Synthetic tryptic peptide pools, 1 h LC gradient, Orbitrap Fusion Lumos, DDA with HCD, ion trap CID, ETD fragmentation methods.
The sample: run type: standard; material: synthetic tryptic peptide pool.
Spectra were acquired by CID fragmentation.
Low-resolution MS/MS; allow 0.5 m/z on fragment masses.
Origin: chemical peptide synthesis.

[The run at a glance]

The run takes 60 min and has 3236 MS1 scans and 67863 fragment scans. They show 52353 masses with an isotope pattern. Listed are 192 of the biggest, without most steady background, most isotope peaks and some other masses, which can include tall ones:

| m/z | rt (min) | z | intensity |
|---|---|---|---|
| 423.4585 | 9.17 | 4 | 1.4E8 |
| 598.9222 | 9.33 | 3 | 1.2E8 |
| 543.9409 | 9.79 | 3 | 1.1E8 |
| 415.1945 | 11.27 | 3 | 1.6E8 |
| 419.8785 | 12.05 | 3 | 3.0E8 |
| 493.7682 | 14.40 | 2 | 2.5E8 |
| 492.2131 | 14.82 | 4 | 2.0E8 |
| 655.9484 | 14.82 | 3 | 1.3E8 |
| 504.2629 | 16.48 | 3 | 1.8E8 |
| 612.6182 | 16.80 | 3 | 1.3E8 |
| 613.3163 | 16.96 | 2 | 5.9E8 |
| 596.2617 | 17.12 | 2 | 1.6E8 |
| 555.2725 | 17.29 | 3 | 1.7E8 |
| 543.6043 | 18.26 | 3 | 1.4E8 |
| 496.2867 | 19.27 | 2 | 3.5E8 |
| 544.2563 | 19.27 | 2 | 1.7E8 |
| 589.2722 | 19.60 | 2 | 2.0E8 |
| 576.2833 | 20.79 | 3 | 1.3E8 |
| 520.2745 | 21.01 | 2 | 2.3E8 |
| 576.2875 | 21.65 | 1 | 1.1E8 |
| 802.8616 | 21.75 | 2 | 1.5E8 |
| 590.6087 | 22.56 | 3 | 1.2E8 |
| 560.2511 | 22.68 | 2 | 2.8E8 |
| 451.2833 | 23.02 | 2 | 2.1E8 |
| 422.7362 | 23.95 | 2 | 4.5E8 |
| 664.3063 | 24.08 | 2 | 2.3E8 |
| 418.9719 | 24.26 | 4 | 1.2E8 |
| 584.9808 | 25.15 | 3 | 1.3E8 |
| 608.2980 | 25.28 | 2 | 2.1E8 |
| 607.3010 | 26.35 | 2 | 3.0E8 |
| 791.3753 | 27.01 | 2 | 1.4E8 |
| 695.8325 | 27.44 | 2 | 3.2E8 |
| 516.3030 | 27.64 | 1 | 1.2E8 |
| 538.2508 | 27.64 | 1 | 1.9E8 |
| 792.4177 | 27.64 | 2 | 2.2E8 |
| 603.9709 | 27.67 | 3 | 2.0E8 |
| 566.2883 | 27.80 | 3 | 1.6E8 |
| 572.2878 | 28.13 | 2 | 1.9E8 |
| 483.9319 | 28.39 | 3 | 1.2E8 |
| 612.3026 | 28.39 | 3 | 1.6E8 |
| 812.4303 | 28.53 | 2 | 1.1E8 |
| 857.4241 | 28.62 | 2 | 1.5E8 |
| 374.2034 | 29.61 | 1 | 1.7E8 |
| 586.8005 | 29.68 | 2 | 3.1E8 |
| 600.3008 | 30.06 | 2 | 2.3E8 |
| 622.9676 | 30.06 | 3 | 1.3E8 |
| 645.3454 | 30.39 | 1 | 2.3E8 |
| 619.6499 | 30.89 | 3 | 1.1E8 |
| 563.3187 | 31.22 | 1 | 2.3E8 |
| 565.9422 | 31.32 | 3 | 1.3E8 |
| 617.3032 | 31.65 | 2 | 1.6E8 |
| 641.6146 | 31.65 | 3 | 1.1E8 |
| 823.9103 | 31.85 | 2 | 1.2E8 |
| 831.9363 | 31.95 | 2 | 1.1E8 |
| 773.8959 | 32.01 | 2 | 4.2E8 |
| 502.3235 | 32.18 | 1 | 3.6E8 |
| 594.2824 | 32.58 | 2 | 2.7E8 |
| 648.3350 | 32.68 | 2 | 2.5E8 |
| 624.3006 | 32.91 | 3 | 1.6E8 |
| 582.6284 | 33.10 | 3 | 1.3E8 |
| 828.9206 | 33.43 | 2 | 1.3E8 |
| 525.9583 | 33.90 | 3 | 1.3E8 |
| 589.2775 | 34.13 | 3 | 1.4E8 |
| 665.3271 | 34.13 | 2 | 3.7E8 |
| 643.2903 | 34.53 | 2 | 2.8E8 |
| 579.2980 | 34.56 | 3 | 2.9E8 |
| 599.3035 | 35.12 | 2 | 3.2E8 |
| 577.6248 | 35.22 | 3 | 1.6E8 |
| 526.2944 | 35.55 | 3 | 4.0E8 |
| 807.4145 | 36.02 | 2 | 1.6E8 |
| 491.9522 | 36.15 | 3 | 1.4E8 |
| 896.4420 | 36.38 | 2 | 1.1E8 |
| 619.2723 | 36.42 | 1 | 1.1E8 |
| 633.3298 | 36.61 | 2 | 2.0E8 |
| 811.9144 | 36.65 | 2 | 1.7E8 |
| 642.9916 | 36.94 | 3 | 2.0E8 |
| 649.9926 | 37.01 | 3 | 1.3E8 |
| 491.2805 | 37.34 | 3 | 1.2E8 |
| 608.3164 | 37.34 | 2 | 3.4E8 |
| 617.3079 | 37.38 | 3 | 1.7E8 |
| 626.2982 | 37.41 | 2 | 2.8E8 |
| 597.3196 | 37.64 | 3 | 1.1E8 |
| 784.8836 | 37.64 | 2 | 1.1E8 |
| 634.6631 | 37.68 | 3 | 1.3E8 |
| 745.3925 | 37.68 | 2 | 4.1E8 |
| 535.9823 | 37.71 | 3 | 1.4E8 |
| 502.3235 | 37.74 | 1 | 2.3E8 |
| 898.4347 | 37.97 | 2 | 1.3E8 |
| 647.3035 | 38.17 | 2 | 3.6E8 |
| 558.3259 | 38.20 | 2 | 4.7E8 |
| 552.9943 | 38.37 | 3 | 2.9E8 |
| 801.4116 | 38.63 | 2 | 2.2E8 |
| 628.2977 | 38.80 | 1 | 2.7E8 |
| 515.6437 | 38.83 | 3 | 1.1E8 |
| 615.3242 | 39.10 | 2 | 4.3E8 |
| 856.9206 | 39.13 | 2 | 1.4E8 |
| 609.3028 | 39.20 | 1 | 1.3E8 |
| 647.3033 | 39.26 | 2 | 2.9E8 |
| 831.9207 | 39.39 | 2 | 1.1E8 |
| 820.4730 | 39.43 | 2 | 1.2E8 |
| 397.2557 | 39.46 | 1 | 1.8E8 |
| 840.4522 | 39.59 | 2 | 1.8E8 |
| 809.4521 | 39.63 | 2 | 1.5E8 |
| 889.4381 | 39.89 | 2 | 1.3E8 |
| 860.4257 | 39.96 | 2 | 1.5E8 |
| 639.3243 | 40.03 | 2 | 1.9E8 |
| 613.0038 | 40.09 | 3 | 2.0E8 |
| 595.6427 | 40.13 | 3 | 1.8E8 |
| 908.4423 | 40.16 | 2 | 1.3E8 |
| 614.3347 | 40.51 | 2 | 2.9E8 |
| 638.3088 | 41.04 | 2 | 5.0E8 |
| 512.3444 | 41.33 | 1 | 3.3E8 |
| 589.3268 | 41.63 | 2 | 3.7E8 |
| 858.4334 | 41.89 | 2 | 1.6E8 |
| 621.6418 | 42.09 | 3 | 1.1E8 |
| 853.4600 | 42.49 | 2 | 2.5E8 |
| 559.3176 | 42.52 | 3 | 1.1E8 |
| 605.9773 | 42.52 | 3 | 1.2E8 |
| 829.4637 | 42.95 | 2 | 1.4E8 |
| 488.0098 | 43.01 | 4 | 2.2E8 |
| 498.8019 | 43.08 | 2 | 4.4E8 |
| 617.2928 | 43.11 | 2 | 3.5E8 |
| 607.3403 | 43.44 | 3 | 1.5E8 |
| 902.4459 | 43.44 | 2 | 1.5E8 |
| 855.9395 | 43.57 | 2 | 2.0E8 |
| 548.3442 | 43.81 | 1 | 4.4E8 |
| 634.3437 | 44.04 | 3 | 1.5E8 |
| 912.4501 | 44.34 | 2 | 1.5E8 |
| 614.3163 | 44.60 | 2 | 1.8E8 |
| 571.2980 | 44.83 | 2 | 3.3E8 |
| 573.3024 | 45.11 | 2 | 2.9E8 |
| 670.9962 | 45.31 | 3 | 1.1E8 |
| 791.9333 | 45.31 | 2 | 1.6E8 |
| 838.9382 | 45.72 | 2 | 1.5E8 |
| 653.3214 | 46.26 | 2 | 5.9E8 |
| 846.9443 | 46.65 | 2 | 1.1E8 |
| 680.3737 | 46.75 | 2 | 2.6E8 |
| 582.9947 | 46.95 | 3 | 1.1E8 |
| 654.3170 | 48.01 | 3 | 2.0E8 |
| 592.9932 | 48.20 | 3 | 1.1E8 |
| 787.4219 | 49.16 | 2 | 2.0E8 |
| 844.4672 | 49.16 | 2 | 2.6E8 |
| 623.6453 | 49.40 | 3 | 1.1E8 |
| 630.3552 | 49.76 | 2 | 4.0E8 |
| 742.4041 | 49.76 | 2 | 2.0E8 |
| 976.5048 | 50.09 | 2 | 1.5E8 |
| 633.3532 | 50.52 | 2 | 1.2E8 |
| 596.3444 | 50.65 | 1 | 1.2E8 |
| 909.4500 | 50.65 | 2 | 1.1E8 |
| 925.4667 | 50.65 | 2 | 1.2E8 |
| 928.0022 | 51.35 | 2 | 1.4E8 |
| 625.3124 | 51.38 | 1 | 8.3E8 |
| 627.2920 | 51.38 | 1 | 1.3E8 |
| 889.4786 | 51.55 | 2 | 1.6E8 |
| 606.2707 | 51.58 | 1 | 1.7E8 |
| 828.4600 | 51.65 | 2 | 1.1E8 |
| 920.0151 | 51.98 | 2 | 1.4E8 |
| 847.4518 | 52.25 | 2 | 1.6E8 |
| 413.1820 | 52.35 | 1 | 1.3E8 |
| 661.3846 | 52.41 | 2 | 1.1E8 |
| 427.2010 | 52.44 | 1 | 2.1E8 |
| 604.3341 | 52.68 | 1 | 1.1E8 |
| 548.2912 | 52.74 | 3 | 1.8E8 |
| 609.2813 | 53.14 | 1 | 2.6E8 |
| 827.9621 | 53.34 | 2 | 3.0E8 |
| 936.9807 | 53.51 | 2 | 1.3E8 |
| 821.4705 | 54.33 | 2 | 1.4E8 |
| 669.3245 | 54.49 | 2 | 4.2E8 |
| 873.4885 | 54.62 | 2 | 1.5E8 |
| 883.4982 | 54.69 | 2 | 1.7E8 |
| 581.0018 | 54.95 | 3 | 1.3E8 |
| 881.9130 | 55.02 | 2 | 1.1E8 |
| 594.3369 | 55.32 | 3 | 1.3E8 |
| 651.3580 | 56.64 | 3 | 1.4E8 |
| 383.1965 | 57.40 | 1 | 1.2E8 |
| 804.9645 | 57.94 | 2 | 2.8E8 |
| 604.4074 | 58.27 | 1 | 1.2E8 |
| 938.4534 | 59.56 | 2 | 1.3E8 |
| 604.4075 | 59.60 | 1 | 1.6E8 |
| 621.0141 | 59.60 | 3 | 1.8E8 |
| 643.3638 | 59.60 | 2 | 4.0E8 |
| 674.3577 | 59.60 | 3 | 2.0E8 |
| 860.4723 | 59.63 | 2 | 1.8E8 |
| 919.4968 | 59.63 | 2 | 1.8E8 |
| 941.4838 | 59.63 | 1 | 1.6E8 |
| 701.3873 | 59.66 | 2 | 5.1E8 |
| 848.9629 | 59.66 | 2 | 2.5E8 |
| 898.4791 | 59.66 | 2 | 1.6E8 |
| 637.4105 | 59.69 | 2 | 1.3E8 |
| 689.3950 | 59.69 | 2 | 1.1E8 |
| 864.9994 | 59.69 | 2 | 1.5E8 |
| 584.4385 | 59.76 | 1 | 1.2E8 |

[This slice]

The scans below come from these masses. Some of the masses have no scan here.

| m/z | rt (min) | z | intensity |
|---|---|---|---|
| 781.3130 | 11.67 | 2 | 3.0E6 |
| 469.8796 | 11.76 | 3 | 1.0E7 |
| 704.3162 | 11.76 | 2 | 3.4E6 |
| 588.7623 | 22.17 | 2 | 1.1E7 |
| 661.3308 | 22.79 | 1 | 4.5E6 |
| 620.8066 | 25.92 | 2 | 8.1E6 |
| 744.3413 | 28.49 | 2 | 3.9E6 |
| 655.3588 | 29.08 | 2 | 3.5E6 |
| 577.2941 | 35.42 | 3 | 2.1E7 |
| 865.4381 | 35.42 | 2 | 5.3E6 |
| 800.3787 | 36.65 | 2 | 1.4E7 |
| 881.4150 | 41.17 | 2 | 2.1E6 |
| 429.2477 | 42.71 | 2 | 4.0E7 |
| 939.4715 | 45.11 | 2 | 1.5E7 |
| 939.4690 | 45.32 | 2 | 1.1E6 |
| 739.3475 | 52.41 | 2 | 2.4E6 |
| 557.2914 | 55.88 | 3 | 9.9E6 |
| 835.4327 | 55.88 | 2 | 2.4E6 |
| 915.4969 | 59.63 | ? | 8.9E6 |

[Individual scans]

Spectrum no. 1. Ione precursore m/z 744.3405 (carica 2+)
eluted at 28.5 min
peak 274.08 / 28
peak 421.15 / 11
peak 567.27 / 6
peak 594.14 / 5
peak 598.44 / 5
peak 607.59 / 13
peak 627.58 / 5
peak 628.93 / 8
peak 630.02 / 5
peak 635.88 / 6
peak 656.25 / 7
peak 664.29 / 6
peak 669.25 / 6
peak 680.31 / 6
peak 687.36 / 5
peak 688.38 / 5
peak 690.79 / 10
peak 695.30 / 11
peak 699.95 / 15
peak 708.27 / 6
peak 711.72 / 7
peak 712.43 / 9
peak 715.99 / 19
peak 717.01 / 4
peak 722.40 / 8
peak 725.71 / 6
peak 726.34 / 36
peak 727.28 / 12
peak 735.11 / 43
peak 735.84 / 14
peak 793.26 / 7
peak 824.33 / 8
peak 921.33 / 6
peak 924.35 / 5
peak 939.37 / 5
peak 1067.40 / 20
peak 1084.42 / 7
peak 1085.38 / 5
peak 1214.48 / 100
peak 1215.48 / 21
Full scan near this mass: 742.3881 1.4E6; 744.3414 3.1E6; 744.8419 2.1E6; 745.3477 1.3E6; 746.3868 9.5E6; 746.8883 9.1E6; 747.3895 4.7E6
First choice: HQSTLQEDQFPSA
Confidence: very high
Fragment ions:
274.08 y3
421.15 y4
664.29 y6
793.26 y7
567.27 b5
695.30 b6
824.33 b7
939.37 b8
1067.40 b9
1214.48 b10
656.25 b11 2+
699.95 b12 2+
690.79 b12-H2O 2+
735.11 p-H2O 2+
1215.48 b10 13C

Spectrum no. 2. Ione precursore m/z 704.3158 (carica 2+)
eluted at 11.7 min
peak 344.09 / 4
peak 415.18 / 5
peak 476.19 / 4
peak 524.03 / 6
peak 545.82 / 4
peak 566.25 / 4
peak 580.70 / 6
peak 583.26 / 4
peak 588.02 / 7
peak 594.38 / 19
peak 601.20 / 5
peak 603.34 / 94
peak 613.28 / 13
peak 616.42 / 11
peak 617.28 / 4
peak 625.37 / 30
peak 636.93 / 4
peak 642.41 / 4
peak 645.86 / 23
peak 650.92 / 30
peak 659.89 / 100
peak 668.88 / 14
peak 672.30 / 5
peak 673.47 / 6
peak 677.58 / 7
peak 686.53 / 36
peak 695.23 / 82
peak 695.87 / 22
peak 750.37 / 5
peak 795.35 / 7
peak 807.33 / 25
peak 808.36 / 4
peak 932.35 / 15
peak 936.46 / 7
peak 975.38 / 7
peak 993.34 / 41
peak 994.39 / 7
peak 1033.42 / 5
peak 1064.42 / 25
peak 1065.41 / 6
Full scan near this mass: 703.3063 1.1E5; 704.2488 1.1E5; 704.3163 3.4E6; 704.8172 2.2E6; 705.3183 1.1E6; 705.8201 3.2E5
First choice: ASGQAGEGHHTGDLA
Confidence: very high
Fragment ions:
476.19 y5
613.28 y6
750.37 y7
807.33 y8
936.46 y9
993.34 y10
1064.42 y11
625.37 y13 2+
668.88 y14 2+
344.09 b4
415.18 b5
601.20 b7
795.35 b9
932.35 b10
1033.42 b11
603.34 b13 2+
975.38 y10-H2O
616.42 y13-H2O 2+
583.26 b7-H2O
594.38 b13-H2O 2+
659.89 b14 2+ or y14-H2O 2+
695.23 p-H2O 2+
808.36 y8 13C
994.39 y10 13C
1065.41 y11 13C

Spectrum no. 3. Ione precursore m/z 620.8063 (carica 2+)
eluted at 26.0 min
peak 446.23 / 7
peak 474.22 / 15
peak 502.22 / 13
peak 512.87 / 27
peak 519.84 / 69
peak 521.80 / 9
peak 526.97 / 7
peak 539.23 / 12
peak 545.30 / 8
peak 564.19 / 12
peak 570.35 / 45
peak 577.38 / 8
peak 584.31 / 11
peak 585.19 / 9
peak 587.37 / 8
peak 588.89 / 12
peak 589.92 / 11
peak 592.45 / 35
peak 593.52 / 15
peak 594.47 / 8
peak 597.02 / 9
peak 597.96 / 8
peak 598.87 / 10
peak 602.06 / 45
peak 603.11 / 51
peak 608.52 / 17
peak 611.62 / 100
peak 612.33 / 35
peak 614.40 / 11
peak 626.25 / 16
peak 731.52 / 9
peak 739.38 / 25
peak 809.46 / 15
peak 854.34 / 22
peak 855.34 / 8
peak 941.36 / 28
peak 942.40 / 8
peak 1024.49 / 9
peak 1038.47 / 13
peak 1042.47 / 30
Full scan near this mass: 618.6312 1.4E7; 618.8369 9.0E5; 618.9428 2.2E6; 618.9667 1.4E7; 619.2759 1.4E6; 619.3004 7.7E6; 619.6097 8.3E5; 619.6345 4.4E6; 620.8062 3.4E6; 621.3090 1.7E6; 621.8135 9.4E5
First choice: TPTSDISTGSFK
Confidence: very high
Fragment ions:
539.23 y5
626.25 y6
739.38 y7
854.34 y8
941.36 y9
1042.47 y10
521.80 y10 2+
570.35 y11 2+
502.22 b5
1024.49 y10-H2O
474.22 a5
611.62 p-H2O 2+
855.34 y8 13C
942.40 y9 13C

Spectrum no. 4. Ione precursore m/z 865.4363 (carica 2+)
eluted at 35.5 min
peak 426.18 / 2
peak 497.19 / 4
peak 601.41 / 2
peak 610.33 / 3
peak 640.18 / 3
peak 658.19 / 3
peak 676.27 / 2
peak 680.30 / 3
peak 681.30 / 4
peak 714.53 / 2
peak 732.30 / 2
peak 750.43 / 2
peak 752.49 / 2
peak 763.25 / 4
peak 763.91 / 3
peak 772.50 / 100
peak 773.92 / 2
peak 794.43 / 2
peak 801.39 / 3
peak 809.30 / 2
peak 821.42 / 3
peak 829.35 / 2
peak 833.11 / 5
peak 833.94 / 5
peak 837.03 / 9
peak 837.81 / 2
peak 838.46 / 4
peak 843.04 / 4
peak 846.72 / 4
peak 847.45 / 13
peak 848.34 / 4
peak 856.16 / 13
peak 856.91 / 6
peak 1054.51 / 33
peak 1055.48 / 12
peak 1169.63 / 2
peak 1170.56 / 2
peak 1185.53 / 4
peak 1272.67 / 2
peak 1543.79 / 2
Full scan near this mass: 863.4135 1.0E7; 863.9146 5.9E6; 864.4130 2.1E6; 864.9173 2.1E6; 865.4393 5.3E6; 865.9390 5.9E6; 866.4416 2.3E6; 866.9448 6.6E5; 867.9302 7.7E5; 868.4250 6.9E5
First choice: SVPSSSMPYLALAHNR
Confidence: very high
Fragment ions:
426.18 y3
497.19 y4
610.33 y5
681.30 y6
794.43 y7
1054.51 y9
1185.53 y10
1272.67 y11
680.30 y12 2+
772.50 y14 2+
676.27 b7
658.19 b7-H2O
856.16 p-H2O 2+
1055.48 y9 13C

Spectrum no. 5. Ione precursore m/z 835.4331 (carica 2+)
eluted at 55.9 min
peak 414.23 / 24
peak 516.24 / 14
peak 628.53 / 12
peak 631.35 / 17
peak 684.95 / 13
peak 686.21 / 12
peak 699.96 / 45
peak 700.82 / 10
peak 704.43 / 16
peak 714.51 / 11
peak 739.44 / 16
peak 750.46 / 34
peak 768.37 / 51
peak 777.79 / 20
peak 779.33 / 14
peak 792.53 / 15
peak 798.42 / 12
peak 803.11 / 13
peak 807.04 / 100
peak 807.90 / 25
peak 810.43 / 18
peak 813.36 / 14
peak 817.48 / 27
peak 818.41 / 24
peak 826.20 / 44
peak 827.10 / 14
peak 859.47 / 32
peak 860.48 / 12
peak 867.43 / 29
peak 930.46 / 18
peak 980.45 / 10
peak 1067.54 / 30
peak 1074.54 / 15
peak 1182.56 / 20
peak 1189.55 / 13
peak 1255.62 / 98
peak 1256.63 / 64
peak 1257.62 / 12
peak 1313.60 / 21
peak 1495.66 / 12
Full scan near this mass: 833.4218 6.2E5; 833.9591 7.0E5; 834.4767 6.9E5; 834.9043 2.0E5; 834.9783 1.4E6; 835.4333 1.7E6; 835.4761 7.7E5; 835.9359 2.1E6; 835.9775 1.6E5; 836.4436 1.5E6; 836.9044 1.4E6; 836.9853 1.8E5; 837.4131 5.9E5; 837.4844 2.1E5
First choice: AVSVMDSLVHDILDR
Confidence: very high
Fragment ions:
516.24 y4
631.35 y5
768.37 y6
867.43 y7
980.45 y8
1067.54 y9
1182.56 y10
1313.60 y11
750.46 y13 2+
1495.66 b14
826.20 p-H2O 2+

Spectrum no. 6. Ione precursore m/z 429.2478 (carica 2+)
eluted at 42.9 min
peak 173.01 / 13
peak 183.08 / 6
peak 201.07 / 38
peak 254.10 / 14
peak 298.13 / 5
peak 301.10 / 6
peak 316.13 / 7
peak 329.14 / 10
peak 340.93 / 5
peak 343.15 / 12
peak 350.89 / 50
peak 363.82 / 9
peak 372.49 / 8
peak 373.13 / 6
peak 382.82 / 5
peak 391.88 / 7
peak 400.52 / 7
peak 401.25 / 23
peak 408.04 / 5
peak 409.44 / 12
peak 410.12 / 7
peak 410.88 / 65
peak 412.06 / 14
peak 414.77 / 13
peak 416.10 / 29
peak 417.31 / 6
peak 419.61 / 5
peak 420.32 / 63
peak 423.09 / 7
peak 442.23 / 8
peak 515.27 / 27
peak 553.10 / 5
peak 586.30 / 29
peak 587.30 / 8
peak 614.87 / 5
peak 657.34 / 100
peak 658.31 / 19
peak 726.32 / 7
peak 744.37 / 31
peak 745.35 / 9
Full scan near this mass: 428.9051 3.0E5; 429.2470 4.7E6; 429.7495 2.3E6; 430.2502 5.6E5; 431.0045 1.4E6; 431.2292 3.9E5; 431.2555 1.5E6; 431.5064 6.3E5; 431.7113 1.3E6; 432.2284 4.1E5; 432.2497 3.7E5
First choice: ISAAVFHL
Confidence: very high
Fragment ions:
416.10 y3
515.27 y4
586.30 y5
657.34 y6
329.14 y6 2+
744.37 y7
201.07 b2
343.15 b4
442.23 b5
183.08 b2-H2O
254.10 b3-H2O
173.01 a2
363.82 b7 2+ or y7-H2O 2+
420.32 p-H2O 2+
587.30 y5 13C
658.31 y6 13C
745.35 y7 13C

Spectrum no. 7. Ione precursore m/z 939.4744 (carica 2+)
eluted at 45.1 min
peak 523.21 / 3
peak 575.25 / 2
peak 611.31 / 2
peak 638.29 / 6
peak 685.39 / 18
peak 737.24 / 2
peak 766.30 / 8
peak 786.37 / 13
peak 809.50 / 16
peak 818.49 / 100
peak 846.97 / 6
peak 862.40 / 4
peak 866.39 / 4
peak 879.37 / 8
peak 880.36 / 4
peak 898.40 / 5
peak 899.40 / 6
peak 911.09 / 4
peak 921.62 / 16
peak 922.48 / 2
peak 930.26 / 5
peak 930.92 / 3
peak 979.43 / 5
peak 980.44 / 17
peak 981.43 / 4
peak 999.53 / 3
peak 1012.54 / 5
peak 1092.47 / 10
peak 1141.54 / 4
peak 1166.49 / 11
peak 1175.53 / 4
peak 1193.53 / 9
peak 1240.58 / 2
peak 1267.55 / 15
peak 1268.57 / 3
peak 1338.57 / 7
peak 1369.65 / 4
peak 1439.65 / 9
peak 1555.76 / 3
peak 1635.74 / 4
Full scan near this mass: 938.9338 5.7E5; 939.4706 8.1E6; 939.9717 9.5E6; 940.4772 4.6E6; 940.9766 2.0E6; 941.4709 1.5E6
First choice: EIPVTATWTLQDNFDK
Confidence: high
Fragment ions:
523.21 y4
638.29 y5
766.30 y6
879.37 y7
980.44 y8
1166.49 y9
1267.55 y10
1439.65 y12
1635.74 y14
818.49 y14 2+
611.31 b6
898.40 b8
999.53 b9
1240.58 b11
862.40 y7-NH3
809.50 y14-H2O 2+
1268.57 y10 13C

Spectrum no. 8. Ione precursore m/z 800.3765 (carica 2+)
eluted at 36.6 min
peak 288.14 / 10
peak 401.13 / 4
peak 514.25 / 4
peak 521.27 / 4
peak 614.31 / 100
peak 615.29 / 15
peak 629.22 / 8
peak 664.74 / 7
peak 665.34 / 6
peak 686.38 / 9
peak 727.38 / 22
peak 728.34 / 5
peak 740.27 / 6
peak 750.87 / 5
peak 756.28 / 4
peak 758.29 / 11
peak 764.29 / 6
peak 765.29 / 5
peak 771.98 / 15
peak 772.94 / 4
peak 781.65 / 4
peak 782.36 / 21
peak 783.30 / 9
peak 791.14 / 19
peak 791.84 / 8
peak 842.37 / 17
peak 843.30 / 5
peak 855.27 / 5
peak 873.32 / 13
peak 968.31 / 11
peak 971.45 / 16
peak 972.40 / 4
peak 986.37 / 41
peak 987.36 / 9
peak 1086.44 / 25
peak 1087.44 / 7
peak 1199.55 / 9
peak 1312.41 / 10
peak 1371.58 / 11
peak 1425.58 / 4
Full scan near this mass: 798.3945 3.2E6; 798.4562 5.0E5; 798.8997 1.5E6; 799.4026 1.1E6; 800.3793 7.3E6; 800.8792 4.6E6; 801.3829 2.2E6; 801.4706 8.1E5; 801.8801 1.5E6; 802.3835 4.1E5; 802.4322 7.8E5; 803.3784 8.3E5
First choice: VEGDLDEDLPNDLR
Confidence: very high
Fragment ions:
288.14 y2
614.31 y5
727.38 y6
842.37 y7
971.45 y8
1086.44 y9
1199.55 y10
1371.58 y12
686.38 y12 2+
750.87 y13 2+
401.13 b4
514.25 b5
629.22 b6
758.29 b7
873.32 b8
986.37 b9
1312.41 b12
1425.58 b13
740.27 b7-H2O
855.27 b8-H2O
968.31 b9-H2O
791.14 p-H2O 2+
615.29 y5 13C
728.34 y6 13C
843.30 y7 13C
972.40 y8 13C
987.36 b9 13C
1087.44 y9 13C

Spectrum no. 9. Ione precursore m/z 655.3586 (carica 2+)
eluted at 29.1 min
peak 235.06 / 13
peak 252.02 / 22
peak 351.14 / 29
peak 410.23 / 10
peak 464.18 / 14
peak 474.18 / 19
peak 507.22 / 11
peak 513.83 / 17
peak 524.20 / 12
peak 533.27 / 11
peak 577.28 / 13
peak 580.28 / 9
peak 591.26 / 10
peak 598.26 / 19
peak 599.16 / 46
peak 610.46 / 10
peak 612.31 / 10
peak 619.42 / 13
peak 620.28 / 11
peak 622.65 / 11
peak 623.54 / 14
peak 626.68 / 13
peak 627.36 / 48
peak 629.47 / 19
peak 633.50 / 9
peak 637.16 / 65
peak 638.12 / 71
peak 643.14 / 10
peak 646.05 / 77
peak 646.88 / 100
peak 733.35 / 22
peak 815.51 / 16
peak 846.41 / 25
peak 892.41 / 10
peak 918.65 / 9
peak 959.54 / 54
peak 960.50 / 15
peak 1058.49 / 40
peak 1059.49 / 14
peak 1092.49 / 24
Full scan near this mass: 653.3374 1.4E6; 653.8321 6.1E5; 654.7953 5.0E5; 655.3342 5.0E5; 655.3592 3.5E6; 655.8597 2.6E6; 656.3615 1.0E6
First choice: NHVIISIDAEKA
Confidence: very high
Fragment ions:
533.27 y5
733.35 y7
846.41 y8
959.54 y9
1058.49 y10
598.26 y11 2+
252.02 b2
351.14 b3
464.18 b4
577.28 b5
892.41 b8
1092.49 b10
235.06 b2-NH3
646.05 p-H2O 2+
960.50 y9 13C
1059.49 y10 13C

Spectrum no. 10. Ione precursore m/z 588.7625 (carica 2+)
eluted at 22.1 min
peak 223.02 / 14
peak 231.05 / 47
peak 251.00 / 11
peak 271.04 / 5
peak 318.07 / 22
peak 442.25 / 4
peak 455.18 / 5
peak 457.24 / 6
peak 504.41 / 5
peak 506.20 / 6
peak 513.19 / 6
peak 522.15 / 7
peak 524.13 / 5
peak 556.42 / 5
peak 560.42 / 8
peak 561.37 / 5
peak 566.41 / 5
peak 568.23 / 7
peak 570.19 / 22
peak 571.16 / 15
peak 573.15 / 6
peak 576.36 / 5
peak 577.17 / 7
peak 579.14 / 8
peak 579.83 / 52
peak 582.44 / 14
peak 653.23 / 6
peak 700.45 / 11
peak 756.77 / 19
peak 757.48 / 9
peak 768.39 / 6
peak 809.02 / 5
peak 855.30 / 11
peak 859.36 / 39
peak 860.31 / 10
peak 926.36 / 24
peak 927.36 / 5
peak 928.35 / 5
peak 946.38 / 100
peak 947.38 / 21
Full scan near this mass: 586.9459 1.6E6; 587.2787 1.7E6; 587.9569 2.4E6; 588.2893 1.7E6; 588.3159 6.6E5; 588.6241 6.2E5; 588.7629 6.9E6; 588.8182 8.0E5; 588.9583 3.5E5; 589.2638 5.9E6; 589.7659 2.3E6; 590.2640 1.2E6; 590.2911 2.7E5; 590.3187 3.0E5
First choice: KQEAESWSPD
Confidence: very high
Fragment ions:
231.05 y2
318.07 y3
457.24 b4
859.36 b7
946.38 b8
573.15 y5-H2O
568.23 b5-H2O
579.83 p-H2O 2+
860.31 b7 13C
947.38 b8 13C

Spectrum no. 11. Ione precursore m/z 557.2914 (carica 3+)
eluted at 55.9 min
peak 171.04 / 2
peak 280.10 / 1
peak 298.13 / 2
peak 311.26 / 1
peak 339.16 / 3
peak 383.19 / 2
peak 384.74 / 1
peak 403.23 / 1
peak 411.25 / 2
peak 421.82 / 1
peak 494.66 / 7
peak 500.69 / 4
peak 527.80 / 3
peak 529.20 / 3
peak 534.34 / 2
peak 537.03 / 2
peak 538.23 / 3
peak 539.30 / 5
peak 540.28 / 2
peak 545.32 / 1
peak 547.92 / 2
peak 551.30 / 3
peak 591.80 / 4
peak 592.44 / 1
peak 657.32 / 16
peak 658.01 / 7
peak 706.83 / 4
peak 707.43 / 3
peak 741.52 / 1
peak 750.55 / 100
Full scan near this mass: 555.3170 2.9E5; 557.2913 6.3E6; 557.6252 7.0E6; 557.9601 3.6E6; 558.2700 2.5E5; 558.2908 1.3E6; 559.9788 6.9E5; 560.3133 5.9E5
First choice: AVSVMDSLVHDILDR
Confidence: very high
Fragment ions:
534.34 y9 2+
591.80 y10 2+
657.32 y11 2+
706.83 y12 2+
750.55 y13 2+
500.69 y13 3+
171.04 b2
339.16 b4-H2O
551.30 p-H2O 3+

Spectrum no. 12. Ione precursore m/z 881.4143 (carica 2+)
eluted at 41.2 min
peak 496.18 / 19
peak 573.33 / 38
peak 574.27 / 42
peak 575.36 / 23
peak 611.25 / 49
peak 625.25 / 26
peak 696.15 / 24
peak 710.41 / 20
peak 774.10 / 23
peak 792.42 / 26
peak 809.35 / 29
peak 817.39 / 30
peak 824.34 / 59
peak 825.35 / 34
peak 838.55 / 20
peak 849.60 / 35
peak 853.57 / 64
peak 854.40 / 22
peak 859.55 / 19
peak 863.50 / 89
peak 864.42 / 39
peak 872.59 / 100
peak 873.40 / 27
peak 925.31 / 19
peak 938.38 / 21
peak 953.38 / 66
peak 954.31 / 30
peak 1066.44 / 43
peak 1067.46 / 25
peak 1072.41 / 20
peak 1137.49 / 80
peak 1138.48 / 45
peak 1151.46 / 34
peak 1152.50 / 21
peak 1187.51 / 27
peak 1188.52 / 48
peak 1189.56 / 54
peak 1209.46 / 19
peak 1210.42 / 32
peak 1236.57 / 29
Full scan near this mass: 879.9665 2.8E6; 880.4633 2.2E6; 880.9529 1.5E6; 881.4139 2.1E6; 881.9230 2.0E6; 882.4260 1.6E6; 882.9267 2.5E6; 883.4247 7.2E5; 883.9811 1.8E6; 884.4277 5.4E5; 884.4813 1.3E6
First choice: TNFYVALENVDTTM[Oxidation]K
Confidence: high
Fragment ions:
496.18 y4
611.25 y5
710.41 y6
824.34 y7
953.38 y8
1066.44 y9
1137.49 y10
1236.57 y11
774.10 y13 2+
625.25 b5
696.15 b6
809.35 b7
938.38 b8
1151.46 b10
792.42 b7-NH3
872.59 p-H2O 2+
825.35 y7 13C
954.31 y8 13C
1067.46 y9 13C
1138.48 y10 13C
1152.50 b10 13C

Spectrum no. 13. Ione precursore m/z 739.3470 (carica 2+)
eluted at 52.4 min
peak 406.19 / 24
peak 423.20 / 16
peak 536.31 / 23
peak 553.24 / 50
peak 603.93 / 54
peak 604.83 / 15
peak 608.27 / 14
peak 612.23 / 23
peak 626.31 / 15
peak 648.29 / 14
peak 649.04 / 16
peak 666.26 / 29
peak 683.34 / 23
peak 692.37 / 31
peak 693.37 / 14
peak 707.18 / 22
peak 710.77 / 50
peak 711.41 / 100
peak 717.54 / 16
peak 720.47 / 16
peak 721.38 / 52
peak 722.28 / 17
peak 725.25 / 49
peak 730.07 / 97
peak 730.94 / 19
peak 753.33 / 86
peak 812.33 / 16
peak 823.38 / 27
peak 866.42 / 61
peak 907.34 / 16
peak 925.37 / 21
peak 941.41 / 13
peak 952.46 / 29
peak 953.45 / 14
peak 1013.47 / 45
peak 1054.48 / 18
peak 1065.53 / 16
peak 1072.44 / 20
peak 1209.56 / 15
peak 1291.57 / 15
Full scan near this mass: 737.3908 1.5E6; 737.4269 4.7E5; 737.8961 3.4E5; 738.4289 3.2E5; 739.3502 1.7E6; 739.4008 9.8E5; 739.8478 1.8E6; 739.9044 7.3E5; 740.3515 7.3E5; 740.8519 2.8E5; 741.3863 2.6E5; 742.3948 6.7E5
First choice: GEDYFLSLFGDSK
Confidence: very high
Fragment ions:
406.19 y4
553.24 y5
666.26 y6
753.33 y7
866.42 y8
1013.47 y9
1291.57 y11
710.77 y12 2+
612.23 b5
725.25 b6
812.33 b7
925.37 b8
1072.44 b9
648.29 y6-H2O
707.18 b6-H2O
907.34 b8-H2O
1054.48 b9-H2O
730.07 p-H2O 2+

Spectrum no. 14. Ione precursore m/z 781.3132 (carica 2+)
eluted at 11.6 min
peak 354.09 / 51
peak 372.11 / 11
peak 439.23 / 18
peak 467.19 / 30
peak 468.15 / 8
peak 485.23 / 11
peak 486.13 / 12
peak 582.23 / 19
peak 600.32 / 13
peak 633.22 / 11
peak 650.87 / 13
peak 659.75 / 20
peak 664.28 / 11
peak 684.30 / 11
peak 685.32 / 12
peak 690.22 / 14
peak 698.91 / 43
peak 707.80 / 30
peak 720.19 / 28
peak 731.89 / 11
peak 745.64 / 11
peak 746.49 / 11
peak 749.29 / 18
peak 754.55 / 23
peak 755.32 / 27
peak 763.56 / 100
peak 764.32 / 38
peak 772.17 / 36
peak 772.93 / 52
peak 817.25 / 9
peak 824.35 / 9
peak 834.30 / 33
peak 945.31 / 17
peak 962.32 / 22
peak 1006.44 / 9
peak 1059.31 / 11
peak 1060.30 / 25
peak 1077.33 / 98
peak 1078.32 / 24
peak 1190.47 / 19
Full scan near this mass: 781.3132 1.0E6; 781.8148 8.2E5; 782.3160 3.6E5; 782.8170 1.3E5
First choice: ENQIDQNSM[Oxidation]HNSE
Confidence: very high
Fragment ions:
486.13 y4
633.22 y5
720.19 y6
834.30 y7
962.32 y8
1077.33 y9
1190.47 y10
659.75 y11 2+
372.11 b3
485.23 b4
600.32 b5
664.28 b11 2+
817.25 y7-NH3
945.31 y8-NH3
1060.30 y9-NH3
650.87 y11-H2O 2+
354.09 b3-H2O
467.19 b4-H2O
582.23 b5-H2O
824.35 b7-H2O
707.80 b12 2+ or y12-H2O 2+
1059.31 y9-H2O or b9-NH3
772.17 p-H2O 2+
1078.32 y9 13C

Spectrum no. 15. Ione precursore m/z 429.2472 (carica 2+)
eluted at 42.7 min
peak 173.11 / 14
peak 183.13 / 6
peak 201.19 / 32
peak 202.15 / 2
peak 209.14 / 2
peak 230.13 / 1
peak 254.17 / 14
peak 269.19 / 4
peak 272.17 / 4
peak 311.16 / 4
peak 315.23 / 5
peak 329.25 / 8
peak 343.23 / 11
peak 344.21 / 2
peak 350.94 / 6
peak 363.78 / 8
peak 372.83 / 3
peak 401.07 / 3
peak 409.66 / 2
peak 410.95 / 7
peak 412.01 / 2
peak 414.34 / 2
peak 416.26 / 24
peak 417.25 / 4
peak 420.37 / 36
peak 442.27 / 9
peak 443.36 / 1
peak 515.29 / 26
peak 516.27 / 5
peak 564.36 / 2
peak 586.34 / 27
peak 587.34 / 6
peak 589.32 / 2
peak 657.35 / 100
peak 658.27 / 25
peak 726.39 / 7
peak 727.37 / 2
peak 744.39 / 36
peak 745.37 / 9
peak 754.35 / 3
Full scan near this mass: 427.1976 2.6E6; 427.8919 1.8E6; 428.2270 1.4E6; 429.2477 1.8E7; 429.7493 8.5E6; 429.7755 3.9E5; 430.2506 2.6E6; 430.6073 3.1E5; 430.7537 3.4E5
Same precursor as scan 6 and at about the same time. Recurring here: that scan's b4, b5, y3, y4, y5, y6, y6 2+ and y7.
First choice: ISAAVFHL
Confidence: very high
Fragment ions:
269.19 y2
416.26 y3
515.29 y4
586.34 y5
657.35 y6
329.25 y6 2+
744.39 y7
372.83 y7 2+
201.19 b2
272.17 b3
343.23 b4
442.27 b5
589.32 b6
183.13 b2-H2O
254.17 b3-H2O
173.11 a2
315.23 a4
414.34 a5
363.78 b7 2+ or y7-H2O 2+
420.37 p-H2O 2+
417.25 y3 13C
443.36 b5 13C
516.27 y4 13C
587.34 y5 13C
658.27 y6 13C
745.37 y7 13C

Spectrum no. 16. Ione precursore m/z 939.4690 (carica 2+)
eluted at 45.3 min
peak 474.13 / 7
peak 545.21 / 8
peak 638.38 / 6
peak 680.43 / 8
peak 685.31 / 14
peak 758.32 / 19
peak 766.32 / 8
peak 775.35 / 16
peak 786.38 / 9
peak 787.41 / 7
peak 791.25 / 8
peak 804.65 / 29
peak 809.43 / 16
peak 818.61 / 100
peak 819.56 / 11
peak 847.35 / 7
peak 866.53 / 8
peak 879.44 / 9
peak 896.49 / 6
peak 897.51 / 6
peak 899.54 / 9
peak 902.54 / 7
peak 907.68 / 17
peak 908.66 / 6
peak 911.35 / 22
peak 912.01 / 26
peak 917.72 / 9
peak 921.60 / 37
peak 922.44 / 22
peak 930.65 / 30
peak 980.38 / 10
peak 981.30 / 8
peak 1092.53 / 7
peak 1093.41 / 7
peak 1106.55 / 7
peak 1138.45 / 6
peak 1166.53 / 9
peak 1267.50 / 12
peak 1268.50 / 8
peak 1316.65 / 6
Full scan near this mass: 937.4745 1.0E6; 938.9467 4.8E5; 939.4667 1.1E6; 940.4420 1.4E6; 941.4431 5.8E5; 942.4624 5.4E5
Same precursor as scan 7 and at about the same time. Shared peaks include that scan's y5, y6, y7, y8, y9, y10 and y14 2+.
First choice: EIPVTATWTLQDNFDK
Confidence: high
Fragment ions:
638.38 y5
766.32 y6
879.44 y7
980.38 y8
1166.53 y9
1267.50 y10
818.61 y14 2+
809.43 y14-H2O 2+
930.65 p-H2O 2+
1268.50 y10 13C

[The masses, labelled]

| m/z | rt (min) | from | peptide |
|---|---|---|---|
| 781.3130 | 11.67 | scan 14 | ENQIDQNSM[Oxidation]HNSE |
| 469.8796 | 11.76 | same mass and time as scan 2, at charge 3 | ASGQAGEGHHTGDLA |
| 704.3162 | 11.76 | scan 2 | ASGQAGEGHHTGDLA |
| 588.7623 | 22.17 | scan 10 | KQEAESWSPD |
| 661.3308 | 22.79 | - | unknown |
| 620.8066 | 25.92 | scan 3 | TPTSDISTGSFK |
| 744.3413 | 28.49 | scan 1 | HQSTLQEDQFPSA |
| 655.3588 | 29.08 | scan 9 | NHVIISIDAEKA |
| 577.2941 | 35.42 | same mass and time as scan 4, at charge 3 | SVPSSSMPYLALAHNR |
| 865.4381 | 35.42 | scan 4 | SVPSSSMPYLALAHNR |
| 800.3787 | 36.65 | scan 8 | VEGDLDEDLPNDLR |
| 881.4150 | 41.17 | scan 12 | TNFYVALENVDTTM[Oxidation]K |
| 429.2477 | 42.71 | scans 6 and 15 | ISAAVFHL |
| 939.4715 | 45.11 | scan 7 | EIPVTATWTLQDNFDK |
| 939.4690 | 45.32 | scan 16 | EIPVTATWTLQDNFDK |
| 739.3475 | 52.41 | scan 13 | GEDYFLSLFGDSK |
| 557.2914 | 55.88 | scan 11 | AVSVMDSLVHDILDR |
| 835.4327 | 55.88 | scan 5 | AVSVMDSLVHDILDR |
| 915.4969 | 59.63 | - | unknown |